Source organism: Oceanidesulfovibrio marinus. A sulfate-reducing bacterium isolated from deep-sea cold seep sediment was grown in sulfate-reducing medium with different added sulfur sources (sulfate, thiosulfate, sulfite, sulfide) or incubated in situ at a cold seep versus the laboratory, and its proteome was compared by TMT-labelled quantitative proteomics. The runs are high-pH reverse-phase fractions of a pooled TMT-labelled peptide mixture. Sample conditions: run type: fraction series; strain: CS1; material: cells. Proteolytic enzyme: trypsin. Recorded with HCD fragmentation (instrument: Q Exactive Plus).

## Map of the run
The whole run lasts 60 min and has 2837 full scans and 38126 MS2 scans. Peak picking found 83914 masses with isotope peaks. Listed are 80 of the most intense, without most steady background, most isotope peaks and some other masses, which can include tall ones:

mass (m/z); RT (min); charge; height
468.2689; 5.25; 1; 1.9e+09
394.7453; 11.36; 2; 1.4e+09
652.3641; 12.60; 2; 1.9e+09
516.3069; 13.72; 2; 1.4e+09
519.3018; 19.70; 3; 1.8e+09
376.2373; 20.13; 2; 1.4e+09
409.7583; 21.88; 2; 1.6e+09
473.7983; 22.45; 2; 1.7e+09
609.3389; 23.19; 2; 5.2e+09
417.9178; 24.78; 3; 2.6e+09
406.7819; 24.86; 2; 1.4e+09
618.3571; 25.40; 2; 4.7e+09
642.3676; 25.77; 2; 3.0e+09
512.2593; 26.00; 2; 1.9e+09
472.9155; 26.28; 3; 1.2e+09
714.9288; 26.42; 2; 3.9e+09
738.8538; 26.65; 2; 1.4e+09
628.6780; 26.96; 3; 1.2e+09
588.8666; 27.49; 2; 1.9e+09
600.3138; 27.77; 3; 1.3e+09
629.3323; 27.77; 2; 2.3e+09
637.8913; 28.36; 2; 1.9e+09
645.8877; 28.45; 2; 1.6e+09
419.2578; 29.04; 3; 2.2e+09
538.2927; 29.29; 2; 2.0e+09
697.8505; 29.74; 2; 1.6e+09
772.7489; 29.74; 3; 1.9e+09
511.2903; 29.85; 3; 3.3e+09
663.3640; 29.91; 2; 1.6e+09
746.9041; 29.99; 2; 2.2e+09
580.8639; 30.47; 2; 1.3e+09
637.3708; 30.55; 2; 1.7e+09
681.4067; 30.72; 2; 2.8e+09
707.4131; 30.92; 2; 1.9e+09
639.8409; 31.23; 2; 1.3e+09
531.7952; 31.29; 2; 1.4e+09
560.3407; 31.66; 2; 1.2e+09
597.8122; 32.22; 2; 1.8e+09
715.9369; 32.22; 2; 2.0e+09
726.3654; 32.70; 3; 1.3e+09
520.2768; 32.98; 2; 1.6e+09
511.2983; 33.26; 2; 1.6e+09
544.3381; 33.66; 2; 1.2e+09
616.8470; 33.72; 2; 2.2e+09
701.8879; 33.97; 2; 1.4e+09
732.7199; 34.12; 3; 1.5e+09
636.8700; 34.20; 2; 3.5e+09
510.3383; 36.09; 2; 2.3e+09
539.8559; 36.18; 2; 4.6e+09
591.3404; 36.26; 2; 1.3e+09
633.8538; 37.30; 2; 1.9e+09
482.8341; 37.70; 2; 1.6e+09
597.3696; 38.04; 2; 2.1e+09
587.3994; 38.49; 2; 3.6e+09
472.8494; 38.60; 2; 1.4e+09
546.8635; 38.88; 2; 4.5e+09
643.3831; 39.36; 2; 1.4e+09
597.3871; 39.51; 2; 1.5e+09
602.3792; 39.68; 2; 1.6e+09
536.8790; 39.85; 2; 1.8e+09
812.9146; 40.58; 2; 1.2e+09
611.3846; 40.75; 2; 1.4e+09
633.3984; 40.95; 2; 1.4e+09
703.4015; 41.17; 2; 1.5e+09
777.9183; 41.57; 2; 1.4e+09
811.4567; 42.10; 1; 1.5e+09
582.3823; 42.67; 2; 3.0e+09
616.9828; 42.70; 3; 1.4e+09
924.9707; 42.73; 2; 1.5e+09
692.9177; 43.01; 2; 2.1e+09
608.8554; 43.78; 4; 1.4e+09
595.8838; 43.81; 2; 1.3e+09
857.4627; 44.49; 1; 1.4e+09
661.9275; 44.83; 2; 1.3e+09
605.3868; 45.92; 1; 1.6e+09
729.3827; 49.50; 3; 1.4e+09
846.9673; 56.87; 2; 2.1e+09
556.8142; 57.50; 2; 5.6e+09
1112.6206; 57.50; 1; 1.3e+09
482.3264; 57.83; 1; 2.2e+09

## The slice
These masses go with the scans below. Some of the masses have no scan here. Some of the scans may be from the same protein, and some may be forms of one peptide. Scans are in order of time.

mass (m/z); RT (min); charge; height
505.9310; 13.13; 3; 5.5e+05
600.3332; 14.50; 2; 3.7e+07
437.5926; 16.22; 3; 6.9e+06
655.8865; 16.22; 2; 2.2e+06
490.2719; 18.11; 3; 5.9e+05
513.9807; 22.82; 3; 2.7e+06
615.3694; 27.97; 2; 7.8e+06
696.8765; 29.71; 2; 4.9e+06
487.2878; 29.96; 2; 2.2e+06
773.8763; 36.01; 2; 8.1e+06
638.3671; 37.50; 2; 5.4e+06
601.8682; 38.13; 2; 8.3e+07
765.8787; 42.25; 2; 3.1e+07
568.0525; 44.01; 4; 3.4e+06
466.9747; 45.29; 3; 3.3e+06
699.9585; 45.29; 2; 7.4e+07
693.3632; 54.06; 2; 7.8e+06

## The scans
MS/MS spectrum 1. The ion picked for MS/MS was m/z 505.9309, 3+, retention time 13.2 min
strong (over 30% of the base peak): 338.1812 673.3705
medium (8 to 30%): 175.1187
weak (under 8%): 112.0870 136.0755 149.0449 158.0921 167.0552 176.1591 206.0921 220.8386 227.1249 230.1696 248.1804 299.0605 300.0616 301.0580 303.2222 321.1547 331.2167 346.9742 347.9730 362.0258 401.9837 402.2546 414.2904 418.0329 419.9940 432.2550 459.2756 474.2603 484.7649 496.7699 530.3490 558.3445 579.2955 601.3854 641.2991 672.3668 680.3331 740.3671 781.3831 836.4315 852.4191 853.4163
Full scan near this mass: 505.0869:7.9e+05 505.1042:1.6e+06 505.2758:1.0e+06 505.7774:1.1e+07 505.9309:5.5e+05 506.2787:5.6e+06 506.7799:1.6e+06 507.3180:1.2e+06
Ions assigned:
m/z 112.0870: immonium R-NH3
m/z 158.0921: y1-NH3
m/z 175.1187: y1
m/z 230.1696: intact tag
m/z 321.1547: y5²⁺
m/z 414.2904: b2
m/z 641.2991: y5
m/z 740.3671: y6
Peptide call: [TMT6plex]-ALQSM[Oxidation]VAEHER
Confidence in the match: 45%
Not ruled out: n/a
Source protein: Adenylosuccinate lyase (DQK91_02565, A0A6P1ZM09), if the peptide is right

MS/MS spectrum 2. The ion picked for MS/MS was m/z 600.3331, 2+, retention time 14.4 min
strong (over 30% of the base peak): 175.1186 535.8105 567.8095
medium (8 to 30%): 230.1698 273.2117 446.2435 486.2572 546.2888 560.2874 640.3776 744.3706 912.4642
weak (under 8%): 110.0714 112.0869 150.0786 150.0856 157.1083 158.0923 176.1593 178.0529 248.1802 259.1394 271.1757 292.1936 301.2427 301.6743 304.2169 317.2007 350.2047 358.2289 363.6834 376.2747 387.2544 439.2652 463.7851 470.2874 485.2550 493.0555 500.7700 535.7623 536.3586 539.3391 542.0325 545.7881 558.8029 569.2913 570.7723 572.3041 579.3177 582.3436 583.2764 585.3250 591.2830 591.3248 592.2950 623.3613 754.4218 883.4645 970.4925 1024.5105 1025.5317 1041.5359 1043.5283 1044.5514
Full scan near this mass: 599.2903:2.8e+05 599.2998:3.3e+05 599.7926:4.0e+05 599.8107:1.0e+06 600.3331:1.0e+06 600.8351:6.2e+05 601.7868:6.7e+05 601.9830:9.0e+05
Ions assigned:
m/z 112.0869: immonium R-NH3
m/z 157.1083: y1-H2O
m/z 158.0923: y1-NH3
m/z 175.1186: y1
m/z 230.1698: intact tag
m/z 271.1757: y2-NH3
m/z 317.2007: b1
m/z 439.2652: y4-NH3
m/z 446.2435: b2
m/z 560.2874: b3
m/z 591.3248: p-H2O²⁺
m/z 640.3776: y6
m/z 744.3706: b5
m/z 754.4218: y7
m/z 883.4645: y8
m/z 912.4642: b7
m/z 1025.5317: b8
Peptide call: [TMT6plex]-SENPSPALR
Confidence in the match: 99%
Not ruled out: n/a
Source protein: 3-phosphoshikimate 1-carboxyvinyltransferase (E8L03_09665, A0ABX6NGL2)

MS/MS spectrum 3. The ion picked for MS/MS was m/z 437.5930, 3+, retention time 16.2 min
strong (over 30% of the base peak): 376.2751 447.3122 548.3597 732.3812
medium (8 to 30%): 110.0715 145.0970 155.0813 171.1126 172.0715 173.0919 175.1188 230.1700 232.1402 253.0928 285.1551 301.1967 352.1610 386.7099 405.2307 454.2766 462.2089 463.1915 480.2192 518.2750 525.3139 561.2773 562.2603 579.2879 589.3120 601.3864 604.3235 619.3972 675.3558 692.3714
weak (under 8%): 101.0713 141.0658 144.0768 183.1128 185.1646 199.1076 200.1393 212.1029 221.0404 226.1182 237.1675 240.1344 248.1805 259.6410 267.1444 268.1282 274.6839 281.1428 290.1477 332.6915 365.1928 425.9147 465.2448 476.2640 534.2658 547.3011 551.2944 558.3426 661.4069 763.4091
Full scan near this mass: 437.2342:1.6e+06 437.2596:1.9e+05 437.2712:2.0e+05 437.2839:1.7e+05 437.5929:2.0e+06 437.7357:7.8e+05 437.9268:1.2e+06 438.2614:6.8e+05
Ions assigned:
m/z 101.0713: a1
m/z 110.0715: immonium H
m/z 145.0970: int. AT-CO
m/z 155.0813: int. AT-H2O
m/z 173.0919: int. AT
m/z 200.1393: a2
m/z 230.1700: intact tag
m/z 253.0928: int. HD
m/z 274.6839: y3²⁺
m/z 281.1428: b5-H2O²⁺
m/z 290.1477: b5²⁺
m/z 301.1967: y4-H2O²⁺
m/z 352.1610: int. VHD
m/z 365.1928: b3
m/z 376.2751: y1
m/z 447.3122: y2
m/z 462.2089: b4-H2O
m/z 463.1915: b4-NH3
m/z 465.2448: int. HDVI
m/z 480.2192: b4
m/z 548.3597: y3
m/z 551.2944: a5
m/z 561.2773: b5-H2O
m/z 562.2603: b5-NH3
m/z 579.2879: b5
m/z 601.3864: y4-H2O
m/z 619.3972: y4
m/z 692.3714: b6
m/z 763.4091: b7
Peptide call: QVHDVIATAK[TMT6plex]
Confidence in the match: 99%
Not ruled out: n/a
Source protein: Adenylosuccinate lyase (DQK91_02565, A0A6P1ZM09)

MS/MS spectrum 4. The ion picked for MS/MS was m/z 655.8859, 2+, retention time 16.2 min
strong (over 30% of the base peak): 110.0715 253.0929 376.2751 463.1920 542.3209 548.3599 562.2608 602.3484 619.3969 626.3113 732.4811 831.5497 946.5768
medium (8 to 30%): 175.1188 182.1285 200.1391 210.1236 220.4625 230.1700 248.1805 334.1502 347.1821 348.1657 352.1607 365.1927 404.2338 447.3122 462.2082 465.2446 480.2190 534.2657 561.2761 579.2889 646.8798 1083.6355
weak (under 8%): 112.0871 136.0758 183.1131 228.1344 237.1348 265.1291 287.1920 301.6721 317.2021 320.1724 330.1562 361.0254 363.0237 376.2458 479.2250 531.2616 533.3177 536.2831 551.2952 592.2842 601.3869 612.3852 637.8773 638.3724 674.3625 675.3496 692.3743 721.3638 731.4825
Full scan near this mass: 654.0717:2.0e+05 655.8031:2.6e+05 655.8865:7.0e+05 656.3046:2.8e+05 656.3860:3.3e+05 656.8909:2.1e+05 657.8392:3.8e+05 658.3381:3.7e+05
Same neutral mass as scan 3, in a different charge state and at about the same time. Shared peaks include that scan's b3, b4, b5, b6, y1, y2, y3 and y4.
Ions assigned:
m/z 110.0715: immonium H
m/z 200.1391: a2
m/z 210.1236: b2-H2O
m/z 228.1344: b2
m/z 230.1700: intact tag
m/z 237.1348: int. VH
m/z 253.0929: int. HD
m/z 347.1821: b3-H2O
m/z 348.1657: b3-NH3
m/z 352.1607: int. VHD
m/z 365.1927: b3
m/z 376.2751: y1
m/z 447.3122: y2
m/z 462.2082: b4-H2O
m/z 463.1920: b4-NH3
m/z 465.2446: int. HDVI
m/z 480.2190: b4
m/z 533.3177: y8-H2O²⁺
m/z 542.3209: y8²⁺
m/z 548.3599: y3
m/z 551.2952: a5
m/z 561.2761: b5-H2O
m/z 562.2608: b5-NH3
m/z 579.2889: b5
m/z 601.3869: y4-H2O
m/z 619.3969: y4
m/z 646.8798: p-H2O²⁺
m/z 674.3625: b6-H2O
m/z 675.3496: b6-NH3
m/z 692.3743: b6
m/z 732.4811: y5
m/z 831.5497: y6
m/z 946.5768: y7
m/z 1083.6355: y8
Peptide call: QVHDVIATAK[TMT6plex]
Confidence in the match: 99%
Not ruled out: n/a
Source protein: Adenylosuccinate lyase (DQK91_02565, A0A6P1ZM09)

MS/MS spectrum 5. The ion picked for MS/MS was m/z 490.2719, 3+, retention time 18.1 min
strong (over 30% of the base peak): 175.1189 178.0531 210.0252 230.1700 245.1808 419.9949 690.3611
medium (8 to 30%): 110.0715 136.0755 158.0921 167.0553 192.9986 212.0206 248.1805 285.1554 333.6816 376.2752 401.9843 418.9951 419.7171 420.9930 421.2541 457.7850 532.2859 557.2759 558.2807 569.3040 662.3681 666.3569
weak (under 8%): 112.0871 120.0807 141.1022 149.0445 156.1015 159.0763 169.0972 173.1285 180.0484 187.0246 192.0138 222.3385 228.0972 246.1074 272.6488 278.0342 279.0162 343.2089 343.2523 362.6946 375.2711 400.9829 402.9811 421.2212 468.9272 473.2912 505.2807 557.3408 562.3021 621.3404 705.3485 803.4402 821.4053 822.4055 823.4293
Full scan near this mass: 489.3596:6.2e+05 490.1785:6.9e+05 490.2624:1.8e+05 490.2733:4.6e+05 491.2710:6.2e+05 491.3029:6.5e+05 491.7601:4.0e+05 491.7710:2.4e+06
Ions assigned:
m/z 112.0871: immonium R-NH3
m/z 158.0921: y1-NH3
m/z 175.1189: y1
m/z 228.0972: int. STG-H2O
m/z 230.1700: intact tag
m/z 246.1074: int. STG
m/z 285.1554: y5²⁺
m/z 333.6816: y6²⁺
m/z 343.2089: y3
m/z 505.2807: b3
m/z 562.3021: b4
m/z 569.3040: y5
m/z 662.3681: a5
m/z 666.3569: y6
m/z 690.3611: b5
m/z 803.4402: b6
Peptide call: [TMT6plex]-SSTGQLPPEAPR
Confidence in the match: 99%
Not ruled out: n/a
Source protein: 3-phosphoshikimate 1-carboxyvinyltransferase (E8L03_09665, A0ABX6NGL2)

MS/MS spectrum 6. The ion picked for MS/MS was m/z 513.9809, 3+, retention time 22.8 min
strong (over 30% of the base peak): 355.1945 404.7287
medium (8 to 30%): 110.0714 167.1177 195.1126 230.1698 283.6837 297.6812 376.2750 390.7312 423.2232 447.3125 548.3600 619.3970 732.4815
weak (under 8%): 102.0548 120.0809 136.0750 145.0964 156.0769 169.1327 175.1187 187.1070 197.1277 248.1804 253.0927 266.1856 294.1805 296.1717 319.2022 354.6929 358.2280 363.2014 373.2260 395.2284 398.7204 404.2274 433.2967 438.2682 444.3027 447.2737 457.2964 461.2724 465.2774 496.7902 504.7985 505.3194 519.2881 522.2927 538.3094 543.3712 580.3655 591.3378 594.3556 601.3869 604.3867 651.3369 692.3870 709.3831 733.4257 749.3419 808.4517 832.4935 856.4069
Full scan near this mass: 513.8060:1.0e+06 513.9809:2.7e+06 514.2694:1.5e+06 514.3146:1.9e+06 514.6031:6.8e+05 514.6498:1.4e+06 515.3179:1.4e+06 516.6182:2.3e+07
Compared with scan 4, the neutral mass is about 229.16 Da heavier. Shared peaks include scan 4's y1, y2, y3, y4 and y5. Shifted by that mass: scan 4's b2 to 457.2964, b3 to 594.3556, b4 to 709.3831, b5 to 808.4517.
Ions assigned:
m/z 110.0714: immonium H
m/z 230.1698: intact tag
m/z 253.0927: int. HD
m/z 297.6812: b3²⁺
m/z 355.1945: b4²⁺
m/z 358.2280: b1
m/z 376.2750: y1
m/z 404.7287: b5²⁺
m/z 447.3125: y2
m/z 457.2964: b2
m/z 461.2724: b6²⁺
m/z 465.2774: y7-NH3²⁺
m/z 496.7902: b7²⁺
m/z 538.3094: b8-H2O²⁺
m/z 548.3600: y3
m/z 594.3556: b3
m/z 601.3869: y4-H2O
m/z 619.3970: y4
m/z 709.3831: b4
m/z 732.4815: y5
m/z 808.4517: b5
Peptide call: [TMT6plex]-QVHDVIATAK[TMT6plex]
Confidence in the match: 99%
Not ruled out: n/a
Source protein: Adenylosuccinate lyase (DQK91_02565, A0A6P1ZM09)

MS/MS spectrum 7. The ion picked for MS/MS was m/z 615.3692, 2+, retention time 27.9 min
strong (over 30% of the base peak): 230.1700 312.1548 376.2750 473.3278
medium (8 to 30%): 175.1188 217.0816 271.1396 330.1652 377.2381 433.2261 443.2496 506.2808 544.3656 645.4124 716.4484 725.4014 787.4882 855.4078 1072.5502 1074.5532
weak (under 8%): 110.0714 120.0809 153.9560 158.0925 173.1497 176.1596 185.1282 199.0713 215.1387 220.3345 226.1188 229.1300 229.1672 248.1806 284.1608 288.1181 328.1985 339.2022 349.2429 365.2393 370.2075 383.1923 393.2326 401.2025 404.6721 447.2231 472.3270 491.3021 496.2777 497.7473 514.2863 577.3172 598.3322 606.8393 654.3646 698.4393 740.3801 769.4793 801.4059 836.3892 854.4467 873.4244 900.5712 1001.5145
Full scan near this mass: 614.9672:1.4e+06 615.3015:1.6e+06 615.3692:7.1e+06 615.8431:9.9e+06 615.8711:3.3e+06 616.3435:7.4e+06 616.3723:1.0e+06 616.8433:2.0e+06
Ions assigned:
m/z 185.1282: int. LA
m/z 199.0713: b2-H2O
m/z 215.1387: int. TI
m/z 217.0816: b2
m/z 230.1700: intact tag
m/z 312.1548: b3-H2O
m/z 330.1652: b3
m/z 376.2750: y1
m/z 443.2496: b4
m/z 473.3278: y2
m/z 496.2777: b5-H2O
m/z 514.2863: b5
m/z 544.3656: y3
m/z 645.4124: y4
m/z 698.4393: y5-H2O
m/z 716.4484: y5
m/z 769.4793: y6-H2O
m/z 787.4882: y6
m/z 900.5712: y7
Peptide call: DTILAATAPK[TMT6plex]
Confidence in the match: 99%
Not ruled out: n/a
Source protein: Adenylosuccinate lyase (DQK91_02565, A0A6P1ZM09)

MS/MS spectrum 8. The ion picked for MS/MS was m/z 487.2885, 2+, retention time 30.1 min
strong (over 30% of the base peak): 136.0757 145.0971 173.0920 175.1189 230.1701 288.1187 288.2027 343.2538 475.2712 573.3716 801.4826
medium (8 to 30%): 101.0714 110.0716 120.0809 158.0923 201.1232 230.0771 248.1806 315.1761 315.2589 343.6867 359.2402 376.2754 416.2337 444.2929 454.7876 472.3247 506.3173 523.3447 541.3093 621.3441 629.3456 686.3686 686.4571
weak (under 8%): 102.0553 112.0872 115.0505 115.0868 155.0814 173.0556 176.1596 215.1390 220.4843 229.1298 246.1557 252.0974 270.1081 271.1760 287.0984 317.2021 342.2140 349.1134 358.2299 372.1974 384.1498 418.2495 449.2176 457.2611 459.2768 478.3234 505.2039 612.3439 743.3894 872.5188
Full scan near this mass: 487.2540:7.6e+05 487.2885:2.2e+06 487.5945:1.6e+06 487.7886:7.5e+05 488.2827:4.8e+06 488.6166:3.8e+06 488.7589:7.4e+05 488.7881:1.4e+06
Ions assigned:
m/z 112.0872: immonium R-NH3
m/z 145.0971: a2
m/z 155.0814: b2-H2O
m/z 158.0923: y1-NH3
m/z 173.0920: b2
m/z 175.1189: y1
m/z 215.1390: int. LT
m/z 229.1298: y2-NH3
m/z 246.1557: y2
m/z 270.1081: b3-H2O
m/z 288.1187: b3
m/z 342.2140: y3-NH3
m/z 359.2402: y3
m/z 472.3247: y4
m/z 573.3716: y5
m/z 686.4571: y6
m/z 801.4826: y7
m/z 872.5188: y8
Peptide call: TADLTLLAR
Confidence in the match: 99%
Not ruled out: n/a
Source protein: 3-phosphoshikimate 1-carboxyvinyltransferase (E8L03_09665, A0ABX6NGL2)

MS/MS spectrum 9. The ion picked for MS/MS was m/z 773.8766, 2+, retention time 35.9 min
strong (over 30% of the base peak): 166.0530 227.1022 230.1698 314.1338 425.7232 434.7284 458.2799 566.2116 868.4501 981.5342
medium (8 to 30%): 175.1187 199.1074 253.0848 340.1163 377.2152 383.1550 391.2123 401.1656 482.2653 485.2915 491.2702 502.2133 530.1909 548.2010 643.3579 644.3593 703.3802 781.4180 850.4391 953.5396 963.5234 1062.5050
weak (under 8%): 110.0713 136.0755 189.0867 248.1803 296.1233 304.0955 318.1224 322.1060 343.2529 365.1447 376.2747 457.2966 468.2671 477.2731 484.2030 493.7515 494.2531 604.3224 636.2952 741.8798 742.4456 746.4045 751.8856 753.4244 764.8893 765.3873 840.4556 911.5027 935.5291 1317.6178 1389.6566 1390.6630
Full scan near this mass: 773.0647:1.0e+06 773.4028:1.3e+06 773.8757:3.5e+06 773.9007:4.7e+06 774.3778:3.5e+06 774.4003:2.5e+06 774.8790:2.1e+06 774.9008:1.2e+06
Ions assigned:
m/z 110.0713: immonium H
m/z 166.0530: y1
m/z 189.0867: y2-CH4SO
m/z 199.1074: int. PE-CO
m/z 227.1022: int. PE
m/z 230.1698: intact tag
m/z 253.0848: y2
m/z 296.1233: int. PES-H2O
m/z 314.1338: int. PES
m/z 322.1060: y3-H2O
m/z 340.1163: y3
m/z 343.2529: b1
m/z 401.1656: int. PESS
m/z 425.7232: b5-H2O²⁺
m/z 434.7284: b5²⁺
m/z 458.2799: b2
m/z 482.2653: b6-H2O²⁺
m/z 491.2702: b6²⁺
m/z 502.2133: y5-CH4SO
m/z 548.2010: y5-H2O
m/z 566.2116: y5
m/z 604.3224: b8²⁺
m/z 644.3593: b3
m/z 753.4244: a4
m/z 781.4180: b4
m/z 840.4556: a5
m/z 850.4391: b5-H2O
m/z 868.4501: b5
m/z 953.5396: a6
m/z 963.5234: b6-H2O
m/z 981.5342: b6
Peptide call: [TMT6plex]-LDWHSIPESSM[Oxidation]
Confidence in the match: 99%
Not ruled out: n/a
Source protein: Adenylosuccinate lyase (DQK91_02565, A0A6P1ZM09)

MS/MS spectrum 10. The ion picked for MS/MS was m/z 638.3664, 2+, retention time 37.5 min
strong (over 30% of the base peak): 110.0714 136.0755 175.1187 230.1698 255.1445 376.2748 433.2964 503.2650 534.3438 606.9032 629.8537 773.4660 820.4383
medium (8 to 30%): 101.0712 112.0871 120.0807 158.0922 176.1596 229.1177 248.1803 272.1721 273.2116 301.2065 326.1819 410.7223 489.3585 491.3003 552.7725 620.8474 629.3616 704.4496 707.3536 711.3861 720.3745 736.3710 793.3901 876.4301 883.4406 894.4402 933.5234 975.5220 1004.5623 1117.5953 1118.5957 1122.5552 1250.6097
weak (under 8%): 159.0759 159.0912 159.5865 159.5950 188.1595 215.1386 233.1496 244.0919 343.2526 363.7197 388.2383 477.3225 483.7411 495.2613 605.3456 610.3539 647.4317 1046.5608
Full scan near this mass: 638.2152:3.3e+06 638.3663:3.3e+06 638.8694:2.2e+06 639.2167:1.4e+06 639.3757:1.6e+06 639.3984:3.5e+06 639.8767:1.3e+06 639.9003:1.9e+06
Ions assigned:
m/z 112.0871: immonium R-NH3
m/z 120.0807: immonium F
m/z 158.0922: y1-NH3
m/z 175.1187: y1
m/z 230.1698: intact tag
m/z 255.1445: y2-NH3
m/z 272.1721: y2
m/z 273.2116: a1
m/z 301.2065: b1
m/z 326.1819: y3-NH3
m/z 388.2383: b2
m/z 503.2650: b3
m/z 629.3616: p-H2O²⁺
m/z 629.8537: p-NH3²⁺
m/z 707.3536: b5
m/z 773.4660: y7
m/z 820.4383: b6
m/z 933.5234: b7
m/z 975.5220: y9
m/z 1004.5623: b8
Peptide call: [TMT6plex]-ASDGFLLAPR
Confidence in the match: 99%
Not ruled out: n/a
Source protein: 3-phosphoshikimate 1-carboxyvinyltransferase (E8L03_09665, A0ABX6NGL2)

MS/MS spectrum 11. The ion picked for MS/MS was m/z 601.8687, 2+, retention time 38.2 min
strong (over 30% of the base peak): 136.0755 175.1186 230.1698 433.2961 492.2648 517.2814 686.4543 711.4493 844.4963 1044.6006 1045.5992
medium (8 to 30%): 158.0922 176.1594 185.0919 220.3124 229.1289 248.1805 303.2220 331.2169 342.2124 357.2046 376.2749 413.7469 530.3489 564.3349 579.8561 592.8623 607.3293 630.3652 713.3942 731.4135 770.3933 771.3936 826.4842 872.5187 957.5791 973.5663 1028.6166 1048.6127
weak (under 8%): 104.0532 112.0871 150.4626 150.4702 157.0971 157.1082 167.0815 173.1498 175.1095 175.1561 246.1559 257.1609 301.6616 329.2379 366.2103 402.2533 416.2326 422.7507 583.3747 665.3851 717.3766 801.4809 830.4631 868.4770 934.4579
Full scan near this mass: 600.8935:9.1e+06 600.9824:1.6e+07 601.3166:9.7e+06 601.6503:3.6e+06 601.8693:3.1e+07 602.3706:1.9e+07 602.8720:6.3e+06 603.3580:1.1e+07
Compared with scan 8, the neutral mass is about 229.16 Da heavier. Recurring here: scan 8's y1, y2, y6, y7 and y8. Moved by the same mass: scan 8's b2 to 402.2533, b3 to 517.2814.
Ions assigned:
m/z 112.0871: immonium R-NH3
m/z 157.1082: y1-H2O
m/z 158.0922: y1-NH3
m/z 175.1186: y1
m/z 229.1289: y2-NH3
m/z 230.1698: intact tag
m/z 246.1559: y2
m/z 303.2220: a1
m/z 331.2169: b1
m/z 342.2124: y3-NH3
m/z 402.2533: b2
m/z 517.2814: b3
m/z 592.8623: p-H2O²⁺
m/z 630.3652: b4
m/z 686.4543: y6
m/z 731.4135: b5
m/z 801.4809: y7
m/z 826.4842: b6-H2O
m/z 844.4963: b6
m/z 872.5187: y8
m/z 957.5791: b7
m/z 1028.6166: b8
Peptide call: [TMT6plex]-TADLTLLAR
Confidence in the match: 99%
Not ruled out: n/a
Source protein: 3-phosphoshikimate 1-carboxyvinyltransferase (E8L03_09665, A0ABX6NGL2)
Apparently also in the isolation window: [TMT6plex]-TFEYYTTTMGK[TMT6plex], charge 3, m/z 600.65; its peaks: y1 376.2749, y2 433.2961, y3 564.3349, b3 607.3293, y4 665.3851, b4 770.3933

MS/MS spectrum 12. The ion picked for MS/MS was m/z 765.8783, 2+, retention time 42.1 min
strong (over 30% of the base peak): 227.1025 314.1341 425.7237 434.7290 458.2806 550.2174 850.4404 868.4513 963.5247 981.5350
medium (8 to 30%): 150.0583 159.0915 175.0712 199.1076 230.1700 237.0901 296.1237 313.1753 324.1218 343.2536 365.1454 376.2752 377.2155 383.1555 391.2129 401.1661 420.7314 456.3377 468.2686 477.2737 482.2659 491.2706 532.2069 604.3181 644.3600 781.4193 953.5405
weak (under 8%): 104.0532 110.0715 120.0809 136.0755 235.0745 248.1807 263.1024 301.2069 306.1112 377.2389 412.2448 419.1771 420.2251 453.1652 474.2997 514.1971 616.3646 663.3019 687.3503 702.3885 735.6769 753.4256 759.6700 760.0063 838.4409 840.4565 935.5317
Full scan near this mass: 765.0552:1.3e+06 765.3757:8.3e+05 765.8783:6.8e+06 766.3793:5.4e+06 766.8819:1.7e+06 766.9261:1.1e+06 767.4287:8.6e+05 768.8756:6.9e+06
Against scan 9, the neutral mass is about 16.00 Da lighter. Recurring here: scan 9's b2, b3, b4, b5, b5²⁺, b6, b6²⁺ and b8²⁺. Moved by the same mass: that scan's y1 to 150.0583, y2 to 237.0901, y3 to 324.1218, y5 to 550.2174.
Ions assigned:
m/z 104.0532: immonium M
m/z 110.0715: immonium H
m/z 150.0583: y1
m/z 159.0915: immonium W
m/z 175.0712: int. SS
m/z 199.1076: int. PE-CO
m/z 227.1025: int. PE
m/z 230.1700: intact tag
m/z 237.0901: y2
m/z 296.1237: int. PES-H2O
m/z 306.1112: y3-H2O
m/z 314.1341: int. PES
m/z 324.1218: y3
m/z 343.2536: b1
m/z 401.1661: int. PESS
m/z 425.7237: b5-H2O²⁺
m/z 434.7290: b5²⁺
m/z 453.1652: y4
m/z 458.2806: b2
m/z 482.2659: b6-H2O²⁺
m/z 491.2706: b6²⁺
m/z 532.2069: y5-H2O
m/z 550.2174: y5
m/z 604.3181: b8²⁺
m/z 616.3646: a3
m/z 644.3600: b3
m/z 663.3019: y6
m/z 753.4256: a4
m/z 781.4193: b4
m/z 840.4565: a5
m/z 850.4404: b5-H2O
m/z 868.4513: b5
m/z 953.5405: a6
m/z 963.5247: b6-H2O
m/z 981.5350: b6
Peptide call: [TMT6plex]-LDWHSIPESSM
Confidence in the match: 99%
Not ruled out: n/a
Source protein: Adenylosuccinate lyase (DQK91_02565, A0A6P1ZM09)

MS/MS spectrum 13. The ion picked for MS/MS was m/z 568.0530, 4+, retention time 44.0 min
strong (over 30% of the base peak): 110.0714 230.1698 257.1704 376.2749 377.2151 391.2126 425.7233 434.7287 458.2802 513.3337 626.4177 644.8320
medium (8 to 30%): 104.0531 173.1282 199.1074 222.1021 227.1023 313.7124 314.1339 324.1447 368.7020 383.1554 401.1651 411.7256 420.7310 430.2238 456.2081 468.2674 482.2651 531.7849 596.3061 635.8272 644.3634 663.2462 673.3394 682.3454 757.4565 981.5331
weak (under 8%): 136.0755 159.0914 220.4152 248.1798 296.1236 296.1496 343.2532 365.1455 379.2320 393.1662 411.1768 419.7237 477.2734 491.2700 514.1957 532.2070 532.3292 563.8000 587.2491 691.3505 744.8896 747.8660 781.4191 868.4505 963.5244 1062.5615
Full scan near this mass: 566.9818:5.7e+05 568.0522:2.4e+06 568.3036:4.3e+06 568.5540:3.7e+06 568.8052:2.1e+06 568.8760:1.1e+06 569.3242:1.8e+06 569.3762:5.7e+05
Compared with scan 12, this peptide measures about 738.44 Da heavier. Shared peaks include scan 12's b1, b2, b3, b4, b5, b5²⁺, b6 and b6²⁺. Shifted by that mass: scan 12's y3 to 1062.5615 (y7 here).
Ions assigned:
m/z 104.0531: immonium M
m/z 110.0714: immonium H
m/z 159.0914: immonium W
m/z 199.1074: int. PE-CO
m/z 227.1023: int. PE
m/z 230.1698: intact tag
m/z 257.1704: y2²⁺
m/z 296.1236: int. PES-H2O
m/z 296.1496: int. WH-CO
m/z 313.7124: y3²⁺
m/z 314.1339: int. PES
m/z 324.1447: int. WH
m/z 343.2532: b1
m/z 376.2749: y1
m/z 379.2320: y4²⁺
m/z 391.2126: b4²⁺
m/z 393.1662: int. WHS-H2O
m/z 401.1651: int. PESS
m/z 411.1768: int. WHS
m/z 425.7233: b5-H2O²⁺
m/z 430.2238: y9³⁺
m/z 434.7287: b5²⁺
m/z 458.2802: b2
m/z 482.2651: b6-H2O²⁺
m/z 491.2700: b6²⁺
m/z 513.3337: y2
m/z 531.7849: y7²⁺
m/z 532.2070: int. PESSM
m/z 563.8000: p-NH3⁴⁺
m/z 596.3061: y8²⁺
m/z 626.4177: y3
m/z 635.8272: y9-H2O²⁺
m/z 644.3634: b3
m/z 644.8320: y9²⁺
m/z 663.2462: int. PESSMM
m/z 682.3454: b10-H2O²⁺
m/z 691.3505: b10²⁺
m/z 744.8896: y11²⁺
m/z 747.8660: b11-H2O²⁺
m/z 757.4565: y4
m/z 781.4191: b4
m/z 868.4505: b5
m/z 963.5244: b6-H2O
m/z 981.5331: b6
m/z 1062.5615: y7
Peptide call: [TMT6plex]-LDWHSIPESSMMLHK[TMT6plex]
Confidence in the match: 99%
Not ruled out: n/a
Source protein: Adenylosuccinate lyase (DQK91_02565, A0A6P1ZM09)

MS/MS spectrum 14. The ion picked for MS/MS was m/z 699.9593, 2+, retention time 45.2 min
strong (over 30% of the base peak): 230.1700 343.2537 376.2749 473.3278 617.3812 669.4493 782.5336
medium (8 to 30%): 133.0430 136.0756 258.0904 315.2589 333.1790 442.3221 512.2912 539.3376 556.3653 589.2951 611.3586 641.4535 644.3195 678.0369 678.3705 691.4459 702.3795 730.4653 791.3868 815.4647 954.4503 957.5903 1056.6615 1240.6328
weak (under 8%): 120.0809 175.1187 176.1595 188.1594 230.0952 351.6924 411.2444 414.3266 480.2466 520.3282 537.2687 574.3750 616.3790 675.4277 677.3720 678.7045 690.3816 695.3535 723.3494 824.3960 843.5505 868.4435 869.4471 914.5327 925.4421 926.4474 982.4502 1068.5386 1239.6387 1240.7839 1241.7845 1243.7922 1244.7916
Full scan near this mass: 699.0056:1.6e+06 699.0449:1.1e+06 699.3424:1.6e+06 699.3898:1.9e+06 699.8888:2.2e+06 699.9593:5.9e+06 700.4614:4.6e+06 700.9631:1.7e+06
Ions assigned:
m/z 230.1700: intact tag
m/z 315.2589: a1
m/z 343.2537: b1
m/z 376.2749: y1
m/z 414.3266: a2
m/z 442.3221: b2
m/z 520.3282: y3
m/z 539.3376: b3-NH3
m/z 556.3653: b3
m/z 617.3812: y4
m/z 641.4535: a4
m/z 669.4493: b4
m/z 691.4459: p-NH3²⁺
m/z 730.4653: y5
m/z 782.5336: b5
m/z 843.5505: y6
m/z 957.5903: y7
m/z 1056.6615: y8
Peptide call: [TMT6plex]-LVNIIPGSK[TMT6plex]
Confidence in the match: 99%
Not ruled out: n/a
Source protein: 3-phosphoshikimate 1-carboxyvinyltransferase (E8L03_09665, A0ABX6NGL2)

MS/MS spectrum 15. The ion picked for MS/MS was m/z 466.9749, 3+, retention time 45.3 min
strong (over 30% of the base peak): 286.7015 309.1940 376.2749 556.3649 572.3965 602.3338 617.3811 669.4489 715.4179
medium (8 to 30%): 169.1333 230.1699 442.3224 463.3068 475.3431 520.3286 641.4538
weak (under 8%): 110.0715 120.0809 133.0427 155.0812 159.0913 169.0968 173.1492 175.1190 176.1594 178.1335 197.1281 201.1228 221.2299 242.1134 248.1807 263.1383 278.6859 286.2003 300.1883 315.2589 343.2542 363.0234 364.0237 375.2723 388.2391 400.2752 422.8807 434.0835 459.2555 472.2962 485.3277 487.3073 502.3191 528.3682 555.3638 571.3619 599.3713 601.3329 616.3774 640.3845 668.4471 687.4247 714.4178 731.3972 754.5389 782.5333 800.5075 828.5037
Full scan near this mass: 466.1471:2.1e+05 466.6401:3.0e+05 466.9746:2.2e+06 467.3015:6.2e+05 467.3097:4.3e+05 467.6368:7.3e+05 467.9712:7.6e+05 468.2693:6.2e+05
The same neutral mass as scan 14, at another charge and at about the same time. Shared peaks include that scan's b1, b2, b3, b4, b5, y1, y3 and y4.
Ions assigned:
m/z 155.0812: int. PG
m/z 230.1699: intact tag
m/z 242.1134: int. PGS
m/z 300.1883: y4-H2O²⁺
m/z 309.1940: y4²⁺
m/z 315.2589: a1
m/z 343.2542: b1
m/z 376.2749: y1
m/z 442.3224: b2
m/z 463.3068: y2
m/z 502.3191: y3-H2O
m/z 520.3286: y3
m/z 528.3682: a3
m/z 556.3649: b3
m/z 599.3713: y4-H2O
m/z 617.3811: y4
m/z 641.4538: a4
m/z 669.4489: b4
m/z 754.5389: a5
m/z 782.5333: b5
Peptide call: [TMT6plex]-LVNIIPGSK[TMT6plex]
Confidence in the match: 99%
Not ruled out: n/a
Source protein: 3-phosphoshikimate 1-carboxyvinyltransferase (E8L03_09665, A0ABX6NGL2)

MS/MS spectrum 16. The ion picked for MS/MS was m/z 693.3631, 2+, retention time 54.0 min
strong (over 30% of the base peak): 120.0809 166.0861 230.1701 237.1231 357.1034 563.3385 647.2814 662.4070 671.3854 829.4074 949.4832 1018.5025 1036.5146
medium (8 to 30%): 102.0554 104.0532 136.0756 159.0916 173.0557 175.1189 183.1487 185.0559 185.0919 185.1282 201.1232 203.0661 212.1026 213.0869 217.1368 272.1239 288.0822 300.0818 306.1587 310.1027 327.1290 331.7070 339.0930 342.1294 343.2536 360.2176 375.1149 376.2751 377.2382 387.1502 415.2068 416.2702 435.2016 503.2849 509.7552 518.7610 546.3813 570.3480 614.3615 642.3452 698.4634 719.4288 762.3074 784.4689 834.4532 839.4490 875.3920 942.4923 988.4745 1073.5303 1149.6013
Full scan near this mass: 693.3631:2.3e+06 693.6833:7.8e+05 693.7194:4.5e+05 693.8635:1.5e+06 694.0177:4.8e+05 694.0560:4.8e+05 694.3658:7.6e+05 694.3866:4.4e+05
Ions assigned:
m/z 120.0809: immonium F
m/z 166.0861: y1
m/z 173.0557: int. GD
m/z 185.0559: int. DS-H2O
m/z 185.1282: int. LA
m/z 201.1232: int. SL
m/z 203.0661: int. DS
m/z 230.1701: intact tag
m/z 237.1231: y2
m/z 272.1239: int. VGD
m/z 288.0822: int. GDD
m/z 375.1149: int. GDDS
m/z 387.1502: int. VGDD
m/z 416.2702: b2
m/z 563.3385: b3
m/z 662.4070: b4
m/z 719.4288: b5
m/z 834.4532: b6
m/z 949.4832: b7
m/z 1018.5025: b8-H2O
m/z 1036.5146: b8
m/z 1149.6013: b9
Peptide call: [TMT6plex]-SVFVGDDSLAF
Confidence in the match: 99%
Not ruled out: n/a
Source protein: 3-phosphoshikimate 1-carboxyvinyltransferase (E8L03_09665, A0ABX6NGL2)

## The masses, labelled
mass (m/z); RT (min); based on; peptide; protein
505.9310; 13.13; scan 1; [TMT6plex]-ALQSM[Oxidation]VAEHER (only a guess); Adenylosuccinate lyase (A0A6P1ZM09), if the peptide is right
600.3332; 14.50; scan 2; [TMT6plex]-SENPSPALR; 3-phosphoshikimate 1-carboxyvinyltransferase (A0ABX6NGL2)
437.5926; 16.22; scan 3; QVHDVIATAK[TMT6plex]; Adenylosuccinate lyase (A0A6P1ZM09)
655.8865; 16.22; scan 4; QVHDVIATAK[TMT6plex]; Adenylosuccinate lyase (A0A6P1ZM09)
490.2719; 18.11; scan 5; [TMT6plex]-SSTGQLPPEAPR; 3-phosphoshikimate 1-carboxyvinyltransferase (A0ABX6NGL2)
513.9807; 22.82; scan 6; [TMT6plex]-QVHDVIATAK[TMT6plex]; Adenylosuccinate lyase (A0A6P1ZM09)
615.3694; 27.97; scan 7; DTILAATAPK[TMT6plex]; Adenylosuccinate lyase (A0A6P1ZM09)
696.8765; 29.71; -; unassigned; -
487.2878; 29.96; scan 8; TADLTLLAR; 3-phosphoshikimate 1-carboxyvinyltransferase (A0ABX6NGL2)
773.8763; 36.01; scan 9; [TMT6plex]-LDWHSIPESSM[Oxidation]; Adenylosuccinate lyase (A0A6P1ZM09)
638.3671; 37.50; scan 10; [TMT6plex]-ASDGFLLAPR; 3-phosphoshikimate 1-carboxyvinyltransferase (A0ABX6NGL2)
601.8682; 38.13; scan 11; [TMT6plex]-TADLTLLAR; 3-phosphoshikimate 1-carboxyvinyltransferase (A0ABX6NGL2)
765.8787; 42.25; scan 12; [TMT6plex]-LDWHSIPESSM; Adenylosuccinate lyase (A0A6P1ZM09)
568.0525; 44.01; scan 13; [TMT6plex]-LDWHSIPESSMMLHK[TMT6plex]; Adenylosuccinate lyase (A0A6P1ZM09)
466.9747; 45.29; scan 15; [TMT6plex]-LVNIIPGSK[TMT6plex]; 3-phosphoshikimate 1-carboxyvinyltransferase (A0ABX6NGL2)
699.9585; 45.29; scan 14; [TMT6plex]-LVNIIPGSK[TMT6plex]; 3-phosphoshikimate 1-carboxyvinyltransferase (A0ABX6NGL2)
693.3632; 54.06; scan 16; [TMT6plex]-SVFVGDDSLAF; 3-phosphoshikimate 1-carboxyvinyltransferase (A0ABX6NGL2)

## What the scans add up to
- Scans 2, 5, 8, 10, 11, 14, 15 and 16: 6 peptides of 3-phosphoshikimate 1-carboxyvinyltransferase (E8L03_09665, A0ABX6NGL2). These scans cover residues 106-115, 190-200, 224-232, 241-249, 294-302 and 403-414 of its 562 residues.
- Scans 3, 4, 6, 7, 9, 12 and 13: 4 peptides of Adenylosuccinate lyase (DQK91_02565, A0A6P1ZM09). These scans cover residues 323-337, 391-400 and 439-448 of its 460 residues. Scan 1 may belong here too.